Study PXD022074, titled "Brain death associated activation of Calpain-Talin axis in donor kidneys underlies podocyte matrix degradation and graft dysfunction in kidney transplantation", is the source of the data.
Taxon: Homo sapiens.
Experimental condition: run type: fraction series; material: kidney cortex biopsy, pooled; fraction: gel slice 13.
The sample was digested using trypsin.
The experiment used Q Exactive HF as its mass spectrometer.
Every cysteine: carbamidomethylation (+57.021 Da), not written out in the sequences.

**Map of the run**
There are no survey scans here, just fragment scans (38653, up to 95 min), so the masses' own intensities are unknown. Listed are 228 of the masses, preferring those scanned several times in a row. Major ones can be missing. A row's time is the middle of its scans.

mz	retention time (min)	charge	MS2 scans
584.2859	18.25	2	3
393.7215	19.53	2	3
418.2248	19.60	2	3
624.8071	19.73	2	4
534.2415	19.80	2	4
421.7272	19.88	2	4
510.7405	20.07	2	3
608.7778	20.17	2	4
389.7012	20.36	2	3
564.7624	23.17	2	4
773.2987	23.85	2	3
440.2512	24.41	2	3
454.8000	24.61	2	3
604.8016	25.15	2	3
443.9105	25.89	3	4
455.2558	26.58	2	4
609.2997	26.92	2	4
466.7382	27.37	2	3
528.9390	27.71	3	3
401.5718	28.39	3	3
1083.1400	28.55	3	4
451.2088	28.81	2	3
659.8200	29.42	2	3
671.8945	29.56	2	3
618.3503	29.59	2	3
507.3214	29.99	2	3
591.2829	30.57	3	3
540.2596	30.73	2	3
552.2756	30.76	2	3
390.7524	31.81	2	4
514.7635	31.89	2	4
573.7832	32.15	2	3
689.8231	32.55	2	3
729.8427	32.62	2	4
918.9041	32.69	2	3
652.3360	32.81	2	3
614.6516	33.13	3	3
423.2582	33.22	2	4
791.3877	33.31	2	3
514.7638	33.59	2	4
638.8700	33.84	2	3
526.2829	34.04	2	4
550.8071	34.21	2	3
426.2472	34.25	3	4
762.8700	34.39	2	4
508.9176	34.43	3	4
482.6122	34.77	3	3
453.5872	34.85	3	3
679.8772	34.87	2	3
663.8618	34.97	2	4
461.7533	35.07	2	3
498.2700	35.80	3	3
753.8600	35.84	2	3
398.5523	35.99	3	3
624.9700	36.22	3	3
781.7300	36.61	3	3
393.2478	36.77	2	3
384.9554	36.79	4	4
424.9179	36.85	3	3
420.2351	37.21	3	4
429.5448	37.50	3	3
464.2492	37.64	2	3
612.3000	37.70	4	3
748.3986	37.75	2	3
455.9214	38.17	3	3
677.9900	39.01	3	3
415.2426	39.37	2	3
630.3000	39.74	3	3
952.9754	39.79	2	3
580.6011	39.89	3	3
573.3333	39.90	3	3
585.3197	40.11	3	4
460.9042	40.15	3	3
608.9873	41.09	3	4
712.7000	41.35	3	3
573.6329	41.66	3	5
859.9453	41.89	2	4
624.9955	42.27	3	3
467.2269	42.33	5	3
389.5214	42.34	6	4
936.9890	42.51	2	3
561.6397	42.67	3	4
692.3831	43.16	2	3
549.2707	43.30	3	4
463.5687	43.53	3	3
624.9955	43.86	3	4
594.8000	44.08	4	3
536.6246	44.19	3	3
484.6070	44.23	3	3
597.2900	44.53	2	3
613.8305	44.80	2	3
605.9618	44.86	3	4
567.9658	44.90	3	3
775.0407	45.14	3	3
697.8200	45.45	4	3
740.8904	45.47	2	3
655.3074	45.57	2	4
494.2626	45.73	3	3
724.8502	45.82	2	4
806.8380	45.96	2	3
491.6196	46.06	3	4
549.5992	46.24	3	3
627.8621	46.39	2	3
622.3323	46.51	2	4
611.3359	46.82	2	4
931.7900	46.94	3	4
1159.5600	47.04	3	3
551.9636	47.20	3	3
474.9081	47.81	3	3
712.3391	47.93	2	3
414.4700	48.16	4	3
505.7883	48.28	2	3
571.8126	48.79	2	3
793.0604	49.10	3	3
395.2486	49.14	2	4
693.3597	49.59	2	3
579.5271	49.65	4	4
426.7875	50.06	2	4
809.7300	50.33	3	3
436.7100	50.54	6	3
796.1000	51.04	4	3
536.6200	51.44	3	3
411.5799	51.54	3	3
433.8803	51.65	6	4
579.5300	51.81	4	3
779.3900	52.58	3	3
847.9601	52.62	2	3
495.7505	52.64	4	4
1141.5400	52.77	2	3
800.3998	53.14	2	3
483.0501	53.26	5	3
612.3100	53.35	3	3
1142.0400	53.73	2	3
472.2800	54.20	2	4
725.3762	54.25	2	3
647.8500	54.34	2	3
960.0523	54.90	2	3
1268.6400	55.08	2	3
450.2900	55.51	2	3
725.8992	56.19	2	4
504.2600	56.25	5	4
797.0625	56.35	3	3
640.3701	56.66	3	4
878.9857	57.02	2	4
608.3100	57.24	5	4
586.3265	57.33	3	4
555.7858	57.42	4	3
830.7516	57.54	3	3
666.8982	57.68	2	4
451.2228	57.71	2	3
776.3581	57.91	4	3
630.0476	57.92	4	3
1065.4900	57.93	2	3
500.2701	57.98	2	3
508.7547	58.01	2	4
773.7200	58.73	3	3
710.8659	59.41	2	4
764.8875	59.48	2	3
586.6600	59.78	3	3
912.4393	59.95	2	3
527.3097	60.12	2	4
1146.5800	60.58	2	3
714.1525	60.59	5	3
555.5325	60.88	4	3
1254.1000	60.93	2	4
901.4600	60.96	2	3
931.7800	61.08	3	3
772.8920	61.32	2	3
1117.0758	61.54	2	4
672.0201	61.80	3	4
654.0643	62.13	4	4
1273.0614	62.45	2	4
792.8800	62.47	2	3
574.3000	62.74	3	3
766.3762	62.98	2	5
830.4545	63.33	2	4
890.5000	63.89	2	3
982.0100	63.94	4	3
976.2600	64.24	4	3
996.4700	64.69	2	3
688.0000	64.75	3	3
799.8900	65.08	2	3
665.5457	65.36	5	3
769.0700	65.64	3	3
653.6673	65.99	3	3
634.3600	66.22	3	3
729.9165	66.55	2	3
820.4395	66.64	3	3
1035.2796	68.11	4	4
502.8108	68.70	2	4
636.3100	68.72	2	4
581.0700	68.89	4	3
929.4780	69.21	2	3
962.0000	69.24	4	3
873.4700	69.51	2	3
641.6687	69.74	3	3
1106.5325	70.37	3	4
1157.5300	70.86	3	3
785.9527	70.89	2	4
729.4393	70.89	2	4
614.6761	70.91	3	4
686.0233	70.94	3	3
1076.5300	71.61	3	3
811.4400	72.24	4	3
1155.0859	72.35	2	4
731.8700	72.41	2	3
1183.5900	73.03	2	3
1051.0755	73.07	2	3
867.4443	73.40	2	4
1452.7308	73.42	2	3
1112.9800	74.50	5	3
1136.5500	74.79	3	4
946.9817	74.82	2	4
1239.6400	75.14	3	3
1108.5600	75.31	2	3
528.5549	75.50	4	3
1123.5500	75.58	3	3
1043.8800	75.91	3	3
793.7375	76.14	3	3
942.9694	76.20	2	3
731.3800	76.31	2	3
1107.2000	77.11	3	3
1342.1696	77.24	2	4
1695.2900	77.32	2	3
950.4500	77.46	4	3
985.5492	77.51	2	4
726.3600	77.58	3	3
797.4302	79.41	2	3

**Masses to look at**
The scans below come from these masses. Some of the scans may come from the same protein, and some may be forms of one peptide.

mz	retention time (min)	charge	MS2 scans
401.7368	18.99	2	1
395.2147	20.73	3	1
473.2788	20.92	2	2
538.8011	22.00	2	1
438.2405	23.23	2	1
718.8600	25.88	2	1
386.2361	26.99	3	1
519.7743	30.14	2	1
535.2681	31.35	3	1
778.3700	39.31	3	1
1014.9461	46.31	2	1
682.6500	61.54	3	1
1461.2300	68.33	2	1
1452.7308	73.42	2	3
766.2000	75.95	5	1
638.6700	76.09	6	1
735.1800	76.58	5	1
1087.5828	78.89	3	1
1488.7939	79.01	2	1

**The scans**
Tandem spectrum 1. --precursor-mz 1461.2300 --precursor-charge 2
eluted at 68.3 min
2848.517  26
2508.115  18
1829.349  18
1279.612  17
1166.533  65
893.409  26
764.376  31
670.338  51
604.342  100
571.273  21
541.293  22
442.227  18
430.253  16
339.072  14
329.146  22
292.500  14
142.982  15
Peptide: VAEQLEVGM[+15.9949]VGVNEGLISSVECPFGGVK picked at isotope +1 (fairly confident, 85%) or VAEQLEVGM[+15.9949]VGVN[+0.9840]EGLISSVECPFGGVK (doubtful, 5%)
From: Succinate-semialdehyde dehydrogenase, mitochondrial (ALDH5A1, P51649)
Ions assigned, taking the likeliest candidate:
604.342  y6
1166.533  y11
670.338  b6
764.376  y7
893.409  y8
541.293  b5
442.227  internal AEQL
1279.612  y12

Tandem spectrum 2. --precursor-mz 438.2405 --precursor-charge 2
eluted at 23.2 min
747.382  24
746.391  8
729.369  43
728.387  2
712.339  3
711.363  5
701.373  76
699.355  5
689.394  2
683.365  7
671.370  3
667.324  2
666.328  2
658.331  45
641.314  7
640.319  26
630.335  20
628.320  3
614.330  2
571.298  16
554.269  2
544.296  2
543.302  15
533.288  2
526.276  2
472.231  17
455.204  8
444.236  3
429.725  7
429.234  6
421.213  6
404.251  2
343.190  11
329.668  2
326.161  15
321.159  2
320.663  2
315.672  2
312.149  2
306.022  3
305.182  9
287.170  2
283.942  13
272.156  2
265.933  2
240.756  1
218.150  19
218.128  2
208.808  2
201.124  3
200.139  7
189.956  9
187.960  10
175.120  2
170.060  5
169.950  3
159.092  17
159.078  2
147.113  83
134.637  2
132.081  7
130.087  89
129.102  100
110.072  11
Peptide: WREVSAK (confident, 99%)
From: Succinate-semialdehyde dehydrogenase, mitochondrial (ALDH5A1, P51649)
Ions assigned:
129.102  y1-H2O
130.087  y1-NH3
147.113  y1
701.373  a6
658.331  b5
729.369  b6
640.319  b5-H2O
630.335  a5
218.150  y2
159.092  immonium W
472.231  b3
571.298  b4
326.161  b2-NH3
543.302  a4
343.190  b2
305.182  y3
455.204  b3-NH3
429.725  precursor-NH3++
200.139  y2-H2O
429.234  precursor-H2O++
711.363  b6-H2O
444.236  a3
201.124  y2-NH3
712.339  b6-NH3
404.251  y4
689.394  y6
329.668  b5++
533.288  y5
320.663  b5-H2O++
554.269  b4-NH3
159.078  internal SA
321.159  b5-NH3++
287.170  y3-H2O

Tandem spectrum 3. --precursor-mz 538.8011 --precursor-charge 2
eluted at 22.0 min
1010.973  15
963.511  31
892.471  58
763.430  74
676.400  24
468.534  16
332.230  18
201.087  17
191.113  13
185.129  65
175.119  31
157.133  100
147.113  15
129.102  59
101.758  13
Peptide: LAESGSSLGKK (confident, 99%)
From: FAD synthase (FLAD1, Q8NFF5)
Ions assigned:
157.133  a2
763.430  y8
185.129  b2
129.102  y1-H2O
892.471  y9
963.511  y10
676.400  y7
332.230  y3
201.087  internal AE
147.113  y1

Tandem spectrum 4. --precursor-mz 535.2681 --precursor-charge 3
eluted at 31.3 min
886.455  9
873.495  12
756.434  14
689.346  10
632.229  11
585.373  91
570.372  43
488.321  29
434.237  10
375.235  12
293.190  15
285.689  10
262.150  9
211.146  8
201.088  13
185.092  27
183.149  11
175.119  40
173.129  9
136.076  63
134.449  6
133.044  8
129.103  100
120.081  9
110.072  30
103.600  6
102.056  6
Peptide: YDDHTVCKPLISR (confident, 99%)
From: Inositol hexakisphosphate kinase 1 (IP6K1, Q92551)
Ions assigned:
585.373  y5
136.076  immonium Y
175.119  y1
110.072  immonium H
488.321  y4
293.190  y5++
375.235  y3
873.495  y7
632.229  b5
183.149  internal PL-CO
262.150  y2
133.044  immonium C(cam)
211.146  internal PL

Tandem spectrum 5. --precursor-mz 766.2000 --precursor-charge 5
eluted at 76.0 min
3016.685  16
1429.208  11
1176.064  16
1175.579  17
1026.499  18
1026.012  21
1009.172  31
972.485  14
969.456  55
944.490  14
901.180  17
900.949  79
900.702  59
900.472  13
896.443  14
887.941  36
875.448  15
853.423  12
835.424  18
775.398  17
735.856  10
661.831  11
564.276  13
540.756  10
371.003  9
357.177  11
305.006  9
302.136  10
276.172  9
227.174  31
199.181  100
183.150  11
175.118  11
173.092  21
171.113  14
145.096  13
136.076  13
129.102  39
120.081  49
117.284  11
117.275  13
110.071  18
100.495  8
Peptide: IITAESGKPLKEAHGEILYSAFFLEWFSEEARR picked at isotope +2 (fairly confident, 90%)
From: Succinate-semialdehyde dehydrogenase, mitochondrial (ALDH5A1, P51649)
Ions assigned:
199.181  a2
969.456  y15++
120.081  immonium F
887.941  y14++
1009.172  y25+++
227.174  b2
1026.012  y16++
173.092  internal TA
835.424  y13-H2O++
110.071  immonium H
1175.579  y19++
896.443  y22+++
145.096  internal TA-CO
136.076  immonium Y
853.423  y21+++
175.118  y1
661.831  y10++
302.136  internal TAE
540.756  y8++

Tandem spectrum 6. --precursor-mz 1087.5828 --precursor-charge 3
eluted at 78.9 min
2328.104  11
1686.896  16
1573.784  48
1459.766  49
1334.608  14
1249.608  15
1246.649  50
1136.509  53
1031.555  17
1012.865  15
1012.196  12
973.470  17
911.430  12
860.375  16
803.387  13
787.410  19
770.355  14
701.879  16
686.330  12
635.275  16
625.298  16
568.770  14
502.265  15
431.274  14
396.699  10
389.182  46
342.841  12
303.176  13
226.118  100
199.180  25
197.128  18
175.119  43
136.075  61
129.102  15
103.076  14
Peptide: LLPQYLDQDLYIVINGGVEETTELLKQR (fairly confident, 90%)
From: Aldehyde dehydrogenase family 3 member A2 (ALDH3A2, P51648)
Ions assigned:
136.075  immonium Y
1246.649  y10
1459.766  y13
389.182  internal PQY
175.119  y1
199.180  a2
787.410  y14++
1031.555  y18++
701.879  y12++
1686.896  y15
502.265  internal LPQY
431.274  y3
303.176  y2
1012.196  y26+++

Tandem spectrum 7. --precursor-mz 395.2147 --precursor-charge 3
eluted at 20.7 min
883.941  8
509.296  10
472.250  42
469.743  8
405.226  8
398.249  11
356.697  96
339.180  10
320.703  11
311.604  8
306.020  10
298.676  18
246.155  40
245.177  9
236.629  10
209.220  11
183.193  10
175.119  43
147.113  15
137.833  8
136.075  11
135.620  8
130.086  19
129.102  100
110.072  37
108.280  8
Peptide: RRGVGADPEAR (fairly confident, 90%)
From: Ribosomal RNA processing protein 1 homolog A (RRP1, P56182)
Ions assigned:
356.697  b7++
175.119  y1
472.250  y4
246.155  y2
236.629  y4++
509.296  b5-NH3
405.226  b8++
469.743  b9++

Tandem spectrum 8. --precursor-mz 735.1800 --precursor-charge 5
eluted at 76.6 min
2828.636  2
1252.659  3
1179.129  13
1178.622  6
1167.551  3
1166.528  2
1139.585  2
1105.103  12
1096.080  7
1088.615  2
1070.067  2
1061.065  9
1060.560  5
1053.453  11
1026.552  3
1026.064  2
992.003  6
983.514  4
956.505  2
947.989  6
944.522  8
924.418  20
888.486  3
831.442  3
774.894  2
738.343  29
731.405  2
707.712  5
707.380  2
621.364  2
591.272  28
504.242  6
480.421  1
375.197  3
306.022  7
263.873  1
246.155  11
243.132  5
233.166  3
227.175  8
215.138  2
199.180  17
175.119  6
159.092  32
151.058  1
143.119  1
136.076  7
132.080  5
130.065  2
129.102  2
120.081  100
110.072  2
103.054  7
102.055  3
Peptide: IITAESGKPLKEAHGEILYSAFFLEWFSEEAR picked at isotope +3 (fairly confident, 90%)
From: Succinate-semialdehyde dehydrogenase, mitochondrial (ALDH5A1, P51649)
Ions assigned:
120.081  immonium F
159.092  immonium W
738.343  y6
591.272  y5
924.418  y7
199.180  a2
1179.129  b22++ iso1
1105.103  b21++
1053.453  y8
246.155  y2
1061.065  b20-NH3++
227.175  b2
944.522  b18++
136.076  immonium Y
1096.080  b21-H2O++
1178.622  b22++
504.242  y4
175.119  y1
1060.560  b20-H2O++
243.132  internal EI
375.197  y3
102.055  immonium E
831.442  b16++
1026.064  b19++
110.072  immonium H
1166.528  y9
215.138  internal IT

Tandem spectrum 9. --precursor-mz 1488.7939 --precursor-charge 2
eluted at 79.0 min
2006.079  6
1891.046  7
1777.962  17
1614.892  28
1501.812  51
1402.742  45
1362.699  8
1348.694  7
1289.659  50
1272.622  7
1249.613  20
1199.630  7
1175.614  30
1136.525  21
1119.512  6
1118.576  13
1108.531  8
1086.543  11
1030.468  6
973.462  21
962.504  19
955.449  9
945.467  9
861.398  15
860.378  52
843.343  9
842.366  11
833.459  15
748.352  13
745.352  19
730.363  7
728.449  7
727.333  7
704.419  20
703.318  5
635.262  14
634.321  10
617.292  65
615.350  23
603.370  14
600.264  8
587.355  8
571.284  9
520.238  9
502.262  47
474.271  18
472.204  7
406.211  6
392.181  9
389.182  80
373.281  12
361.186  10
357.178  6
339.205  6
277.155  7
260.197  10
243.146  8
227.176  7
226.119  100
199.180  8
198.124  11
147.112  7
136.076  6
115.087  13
Compared with scan 6, this peptide measures about 284.15 Da lighter. Shifted by that mass: scan 6's y10 to 962.504 (y8 here), y13 to 1175.614 (y11 here), y15 to 1402.742 (y13 here).
Peptide: LLPQYLDQDLYIVINGGVEETTELLK (confident, 99%)
From: Aldehyde dehydrogenase family 3 member A2 (ALDH3A2, P51648)
Ions assigned:
389.182  internal PQY
617.292  internal PQYLD
1501.812  y14
1289.659  y12
502.262  internal LPQY
1402.742  y13
1175.614  y11
1614.892  y15
615.350  b5
704.419  y6
962.504  y8
745.352  internal PQYLDQ
1777.962  y16
833.459  y7
603.370  y5
373.281  y3
1086.543  b9
260.197  y2
392.181  internal YLD
520.238  internal QYLD
199.180  a2
1362.699  b11
587.355  a5
472.204  internal LDQD
1272.622  y12-NH3
227.176  b2
1199.630  b10
147.112  y1
1891.046  y17
136.076  immonium Y
339.205  internal LPQ
357.178  internal LDQ
2006.079  y18

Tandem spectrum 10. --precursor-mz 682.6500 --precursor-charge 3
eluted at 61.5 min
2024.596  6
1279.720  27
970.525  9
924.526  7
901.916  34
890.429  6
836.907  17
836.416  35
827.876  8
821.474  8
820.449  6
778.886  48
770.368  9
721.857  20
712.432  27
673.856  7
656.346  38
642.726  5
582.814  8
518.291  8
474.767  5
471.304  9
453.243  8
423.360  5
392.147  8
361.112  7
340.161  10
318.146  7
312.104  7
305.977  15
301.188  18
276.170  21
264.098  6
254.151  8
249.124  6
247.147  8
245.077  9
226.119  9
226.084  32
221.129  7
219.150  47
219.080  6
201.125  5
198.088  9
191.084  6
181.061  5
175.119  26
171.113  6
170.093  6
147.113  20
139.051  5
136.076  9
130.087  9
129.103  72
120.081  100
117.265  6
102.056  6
Peptide: unassigned

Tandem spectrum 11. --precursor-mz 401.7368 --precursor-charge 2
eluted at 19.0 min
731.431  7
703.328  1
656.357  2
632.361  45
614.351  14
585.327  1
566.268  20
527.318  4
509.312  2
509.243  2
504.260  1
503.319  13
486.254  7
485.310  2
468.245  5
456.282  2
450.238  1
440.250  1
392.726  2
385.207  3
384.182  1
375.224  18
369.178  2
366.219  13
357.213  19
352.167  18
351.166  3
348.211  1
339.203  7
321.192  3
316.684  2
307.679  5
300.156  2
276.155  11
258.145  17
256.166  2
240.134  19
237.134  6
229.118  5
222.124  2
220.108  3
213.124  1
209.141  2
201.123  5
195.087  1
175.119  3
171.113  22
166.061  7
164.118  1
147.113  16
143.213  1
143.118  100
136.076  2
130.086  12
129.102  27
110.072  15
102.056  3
Peptide: AVEKVEK (confident, 99%)
From: Succinate-semialdehyde dehydrogenase, mitochondrial (ALDH5A1, P51649)
Ions assigned:
143.118  a2
632.361  y5
129.102  y1-H2O
171.113  b2
357.213  y3-H2O
375.224  y3
258.145  y2-H2O
147.113  y1
614.351  y5-H2O
366.219  y6++
503.319  y4
130.086  y1-NH3
276.155  y2
731.431  y6
486.254  internal EKVE
229.118  internal VE
307.679  y5-H2O++
201.123  internal VE-CO
527.318  b5
102.056  immonium E
456.282  internal VEKV
485.310  y4-H2O
656.357  b6
300.156  b3
509.312  b5-H2O
316.684  y5++

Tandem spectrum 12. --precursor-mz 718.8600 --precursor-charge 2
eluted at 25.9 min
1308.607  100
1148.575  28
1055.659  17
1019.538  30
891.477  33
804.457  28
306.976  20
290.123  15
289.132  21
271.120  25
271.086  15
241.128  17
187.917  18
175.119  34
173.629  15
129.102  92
Peptide: KCEQSTSATLGVR (confident, 99%)
From: Inositol hexakisphosphate kinase 1 (IP6K1, Q92551)
Ions assigned:
1308.607  y12
175.119  y1
891.477  y9
1019.538  y10
1148.575  y11
804.457  y8
271.120  b2-H2O
289.132  b2

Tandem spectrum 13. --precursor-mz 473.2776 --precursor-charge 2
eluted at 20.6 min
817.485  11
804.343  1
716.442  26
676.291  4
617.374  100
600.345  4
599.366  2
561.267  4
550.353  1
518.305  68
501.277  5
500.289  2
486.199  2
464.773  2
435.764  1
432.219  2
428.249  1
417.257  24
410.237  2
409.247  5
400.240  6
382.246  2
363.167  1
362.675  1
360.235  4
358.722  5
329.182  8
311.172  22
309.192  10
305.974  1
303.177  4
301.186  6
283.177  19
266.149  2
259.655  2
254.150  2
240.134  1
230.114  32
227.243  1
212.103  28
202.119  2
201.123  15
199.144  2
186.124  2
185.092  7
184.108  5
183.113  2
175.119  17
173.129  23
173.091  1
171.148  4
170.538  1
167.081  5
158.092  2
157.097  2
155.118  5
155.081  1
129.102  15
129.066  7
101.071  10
Peptide: GATVVTGGKR (confident, 99%)
From: Succinate-semialdehyde dehydrogenase, mitochondrial (ALDH5A1, P51649)
Ions assigned:
617.374  y6
518.305  y5
230.114  b3
212.103  b3-H2O
716.442  y7
417.257  y4
173.129  internal TV-CO
311.172  b4-H2O
175.119  y1
201.123  internal TV
817.485  y8
101.071  a2
309.192  y6++
329.182  b4
129.066  b2
400.240  y8-H2O++
301.186  a4
409.247  y8++
358.722  y7++
501.277  y5-NH3
600.345  y6-NH3
360.235  y3
171.148  internal VV-CO
259.655  y5++
599.366  y6-H2O
199.144  internal VV
183.113  internal TV-H2O
202.119  a3
186.124  internal GK
410.237  b5-H2O
158.092  y1-NH3
500.289  y5-H2O
435.764  y9-H2O++
428.249  b5
173.091  internal AT
155.081  internal AT-H2O

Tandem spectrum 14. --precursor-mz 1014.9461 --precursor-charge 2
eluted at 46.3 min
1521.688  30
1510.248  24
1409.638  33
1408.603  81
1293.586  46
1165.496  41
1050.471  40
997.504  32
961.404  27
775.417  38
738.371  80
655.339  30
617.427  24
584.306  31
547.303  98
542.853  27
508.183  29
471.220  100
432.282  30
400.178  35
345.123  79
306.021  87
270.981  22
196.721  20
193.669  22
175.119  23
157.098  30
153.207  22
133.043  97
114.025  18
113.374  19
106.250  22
Peptide: SPCYIDKDCDLDIVCR (confident, 99%)
From: Aldehyde dehydrogenase family 3 member A2 (ALDH3A2, P51648)
Ions assigned:
547.303  y4
133.043  immonium C(cam)
1408.603  y11
345.123  b3
1293.586  y10
1165.496  y9
1050.471  y8
775.417  y6
157.098  a2
1521.688  y12
508.183  b4
961.404  b8-H2O
175.119  y1

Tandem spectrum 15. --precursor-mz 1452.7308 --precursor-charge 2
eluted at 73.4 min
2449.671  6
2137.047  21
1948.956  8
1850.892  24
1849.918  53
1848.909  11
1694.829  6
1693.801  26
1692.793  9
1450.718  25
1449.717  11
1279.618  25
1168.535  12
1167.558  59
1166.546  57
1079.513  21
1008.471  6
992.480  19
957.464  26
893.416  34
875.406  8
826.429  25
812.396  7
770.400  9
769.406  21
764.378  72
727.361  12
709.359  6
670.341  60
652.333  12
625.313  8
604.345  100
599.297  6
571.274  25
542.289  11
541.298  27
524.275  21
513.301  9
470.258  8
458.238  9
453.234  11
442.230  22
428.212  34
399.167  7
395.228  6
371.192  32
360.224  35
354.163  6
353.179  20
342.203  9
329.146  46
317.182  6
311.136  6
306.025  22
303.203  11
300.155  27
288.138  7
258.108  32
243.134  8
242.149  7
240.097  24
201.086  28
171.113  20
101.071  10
Peptide: VAEQLEVGMVGVNEGLISSVECPFGGVK (confident, 99%)
From: Succinate-semialdehyde dehydrogenase, mitochondrial (ALDH5A1, P51649)
Ions assigned:
604.345  y6
764.378  y7
670.341  b6
1167.558  y11 iso1
1166.546  y11
329.146  internal AEQ
360.224  y4
893.416  y8
428.212  b4
371.192  internal EQL
258.108  internal EQ
201.086  internal AE
300.155  b3
541.298  b5
957.464  b9
1279.618  y12
826.429  b8
240.097  internal EQ-H2O
442.230  internal AEQL
524.275  b5-NH3
1079.513  y10
769.406  b7
171.113  b2
353.179  internal EQL-H2O
992.480  y9
652.333  b6-H2O
1449.717  y14
1848.909  y18
303.203  y3
101.071  immonium Q
458.238  internal PFGGV
513.301  a5
342.203  internal LEV
1692.793  y16
875.406  y8-H2O
470.258  internal QLEV
243.134  internal LE
288.138  internal VGM
242.149  internal QL
311.136  internal AEQ-H2O

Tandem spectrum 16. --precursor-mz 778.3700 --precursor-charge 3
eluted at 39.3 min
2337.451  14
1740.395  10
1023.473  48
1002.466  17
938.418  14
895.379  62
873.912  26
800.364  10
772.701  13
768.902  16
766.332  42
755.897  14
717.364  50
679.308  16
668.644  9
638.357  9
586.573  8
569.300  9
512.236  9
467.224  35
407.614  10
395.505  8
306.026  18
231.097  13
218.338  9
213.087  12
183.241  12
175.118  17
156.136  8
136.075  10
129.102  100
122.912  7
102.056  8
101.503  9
Peptide: ETVKEFYGENIKESPDYER (confident, 99%)
From: Aldehyde dehydrogenase family 3 member A2 (ALDH3A2, P51648)
Ions assigned:
895.379  y7
1023.473  y8
766.332  y6
467.224  y3
873.912  y14++
175.118  y1
1002.466  y16++
679.308  y5
938.418  y15++
772.701  precursor-NH3+++
231.097  b2
213.087  b2-H2O
136.075  immonium Y
800.364  y13++
668.644  y16+++
512.236  y8++
569.300  b5-H2O
102.056  a1

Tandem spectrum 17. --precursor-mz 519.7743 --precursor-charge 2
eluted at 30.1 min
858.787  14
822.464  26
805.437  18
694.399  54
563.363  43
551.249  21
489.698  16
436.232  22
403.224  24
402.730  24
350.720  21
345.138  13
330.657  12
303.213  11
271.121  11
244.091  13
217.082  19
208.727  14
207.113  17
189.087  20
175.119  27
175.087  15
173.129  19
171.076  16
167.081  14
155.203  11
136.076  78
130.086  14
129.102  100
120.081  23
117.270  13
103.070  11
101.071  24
Peptide: TDQMFLRK (confident, 99%)
From: Protein phosphatase 1F (PPM1F, P49593)
Ions assigned:
129.102  y1-H2O
694.399  y5
563.363  y4
822.464  y6
101.071  immonium Q
403.224  y6-NH3++
120.081  immonium F
189.087  a2
217.082  b2
805.437  y6-NH3
130.086  y1-NH3
345.138  b3
303.213  y2

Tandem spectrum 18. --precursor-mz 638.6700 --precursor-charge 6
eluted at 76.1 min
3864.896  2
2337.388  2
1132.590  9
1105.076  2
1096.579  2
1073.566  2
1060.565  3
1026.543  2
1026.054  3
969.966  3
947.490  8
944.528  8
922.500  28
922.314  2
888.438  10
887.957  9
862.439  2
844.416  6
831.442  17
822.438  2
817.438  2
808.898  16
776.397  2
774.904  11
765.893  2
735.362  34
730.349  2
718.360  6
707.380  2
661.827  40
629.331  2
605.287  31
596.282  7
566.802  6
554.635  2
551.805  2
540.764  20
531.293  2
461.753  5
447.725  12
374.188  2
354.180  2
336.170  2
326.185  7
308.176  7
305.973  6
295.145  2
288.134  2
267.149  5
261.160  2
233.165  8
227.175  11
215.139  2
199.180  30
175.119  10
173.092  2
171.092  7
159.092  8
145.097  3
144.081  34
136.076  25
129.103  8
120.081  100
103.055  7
Peptide: IITAESGKPLKEAHGEILYSAFFLEWFSEEARR picked at isotope +2 (fairly confident, 90%)
From: Succinate-semialdehyde dehydrogenase, mitochondrial (ALDH5A1, P51649)
Ions assigned:
120.081  immonium F
661.827  y10++
735.362  y11++
605.287  y9++
199.180  a2
136.076  immonium Y
540.764  y8++
831.442  b16++
808.898  y12++
447.725  y7++
227.175  b2
175.119  y1
944.528  b18++
233.165  internal FL-CO
159.092  immonium W
596.282  y9-H2O++
844.416  y13++
267.149  internal FF-CO
145.097  internal TA-CO
1060.565  b20-H2O++
1026.054  b19++
261.160  internal FL
295.145  internal FF
173.092  internal TA
730.349  y6-NH3
1096.579  b21-NH3++
215.139  internal IT
374.188  y6++
1105.076  b21++
554.635  b16+++
822.438  b16-H2O++
531.293  y4

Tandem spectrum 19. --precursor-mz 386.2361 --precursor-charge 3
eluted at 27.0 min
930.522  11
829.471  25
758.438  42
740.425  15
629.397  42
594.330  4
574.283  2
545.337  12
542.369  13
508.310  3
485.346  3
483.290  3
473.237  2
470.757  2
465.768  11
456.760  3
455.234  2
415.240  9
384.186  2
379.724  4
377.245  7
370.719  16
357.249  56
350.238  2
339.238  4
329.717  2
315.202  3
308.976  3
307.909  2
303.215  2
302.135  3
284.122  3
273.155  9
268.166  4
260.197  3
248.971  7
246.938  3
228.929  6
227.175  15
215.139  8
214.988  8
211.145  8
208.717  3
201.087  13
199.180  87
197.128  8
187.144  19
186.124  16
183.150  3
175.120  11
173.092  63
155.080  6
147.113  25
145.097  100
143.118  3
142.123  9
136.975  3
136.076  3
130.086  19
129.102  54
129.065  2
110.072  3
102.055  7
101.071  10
Peptide: IITAESGKPLK (confident, 99%)
From: Succinate-semialdehyde dehydrogenase, mitochondrial (ALDH5A1, P51649)
Ions assigned:
145.097  internal TA-CO
199.180  a2
173.092  internal TA
357.249  y3
129.102  y1-H2O
629.397  y6
758.438  y7
829.471  y8
147.113  y1
187.144  internal IT-CO
130.086  y1-NH3
186.124  internal GK
370.719  y7-H2O++
740.425  y7-H2O
227.175  b2
201.087  internal AE
542.369  y5
930.522  y9
465.768  y9++
273.155  internal SGK
415.240  y8++
215.139  internal IT
197.128  internal IT-H2O
211.145  internal PL
102.055  immonium E
155.080  internal TA-H2O
379.724  y7++
339.238  y3-H2O
485.346  y4
302.135  internal TAE
260.197  y2
315.202  y6++
284.122  internal TAE-H2O
456.760  y9-H2O++
183.150  internal PL-CO

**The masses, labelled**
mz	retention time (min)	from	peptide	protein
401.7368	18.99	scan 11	AVEKVEK	ALDH5A1
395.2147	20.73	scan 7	RRGVGADPEAR	RRP1
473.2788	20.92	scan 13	GATVVTGGKR	ALDH5A1
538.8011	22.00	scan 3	LAESGSSLGKK	FLAD1
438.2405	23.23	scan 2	WREVSAK	ALDH5A1
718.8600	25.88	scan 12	KCEQSTSATLGVR	IP6K1
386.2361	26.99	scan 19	IITAESGKPLK	ALDH5A1
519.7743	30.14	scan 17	TDQMFLRK	PPM1F
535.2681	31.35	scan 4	YDDHTVCKPLISR	IP6K1
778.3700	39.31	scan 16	ETVKEFYGENIKESPDYER	ALDH3A2
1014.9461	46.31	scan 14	SPCYIDKDCDLDIVCR	ALDH3A2
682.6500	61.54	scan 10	unlabelled	-
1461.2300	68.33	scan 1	VAEQLEVGM[+15.9949]VGVNEGLISSVECPFGGVK picked at isotope +1	ALDH5A1
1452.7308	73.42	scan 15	VAEQLEVGMVGVNEGLISSVECPFGGVK	ALDH5A1
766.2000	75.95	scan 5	IITAESGKPLKEAHGEILYSAFFLEWFSEEARR picked at isotope +2	ALDH5A1
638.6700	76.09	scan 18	IITAESGKPLKEAHGEILYSAFFLEWFSEEARR picked at isotope +2	ALDH5A1
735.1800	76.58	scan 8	IITAESGKPLKEAHGEILYSAFFLEWFSEEAR picked at isotope +3	ALDH5A1
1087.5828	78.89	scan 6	LLPQYLDQDLYIVINGGVEETTELLKQR	ALDH3A2
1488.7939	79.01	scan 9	LLPQYLDQDLYIVINGGVEETTELLK	ALDH3A2

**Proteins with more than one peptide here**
- Scans 1, 2, 5, 8, 11, 13, 15, 18 and 19: 7 peptides of Succinate-semialdehyde dehydrogenase, mitochondrial (ALDH5A1, P51649). These scans cover residues 112-118, 141-173, 388-394, 403-412 and 481-508 of its 535 residues.
- Scans 4 and 12: 2 peptides of Inositol hexakisphosphate kinase 1 (IP6K1, Q92551). These scans cover residues 42-54 and 247-259 of its 441 residues.
- Scans 6, 9, 14 and 16: 4 peptides of Aldehyde dehydrogenase family 3 member A2 (ALDH3A2, P51648). These scans cover residues 150-177, 212-227 and 263-281 of its 485 residues.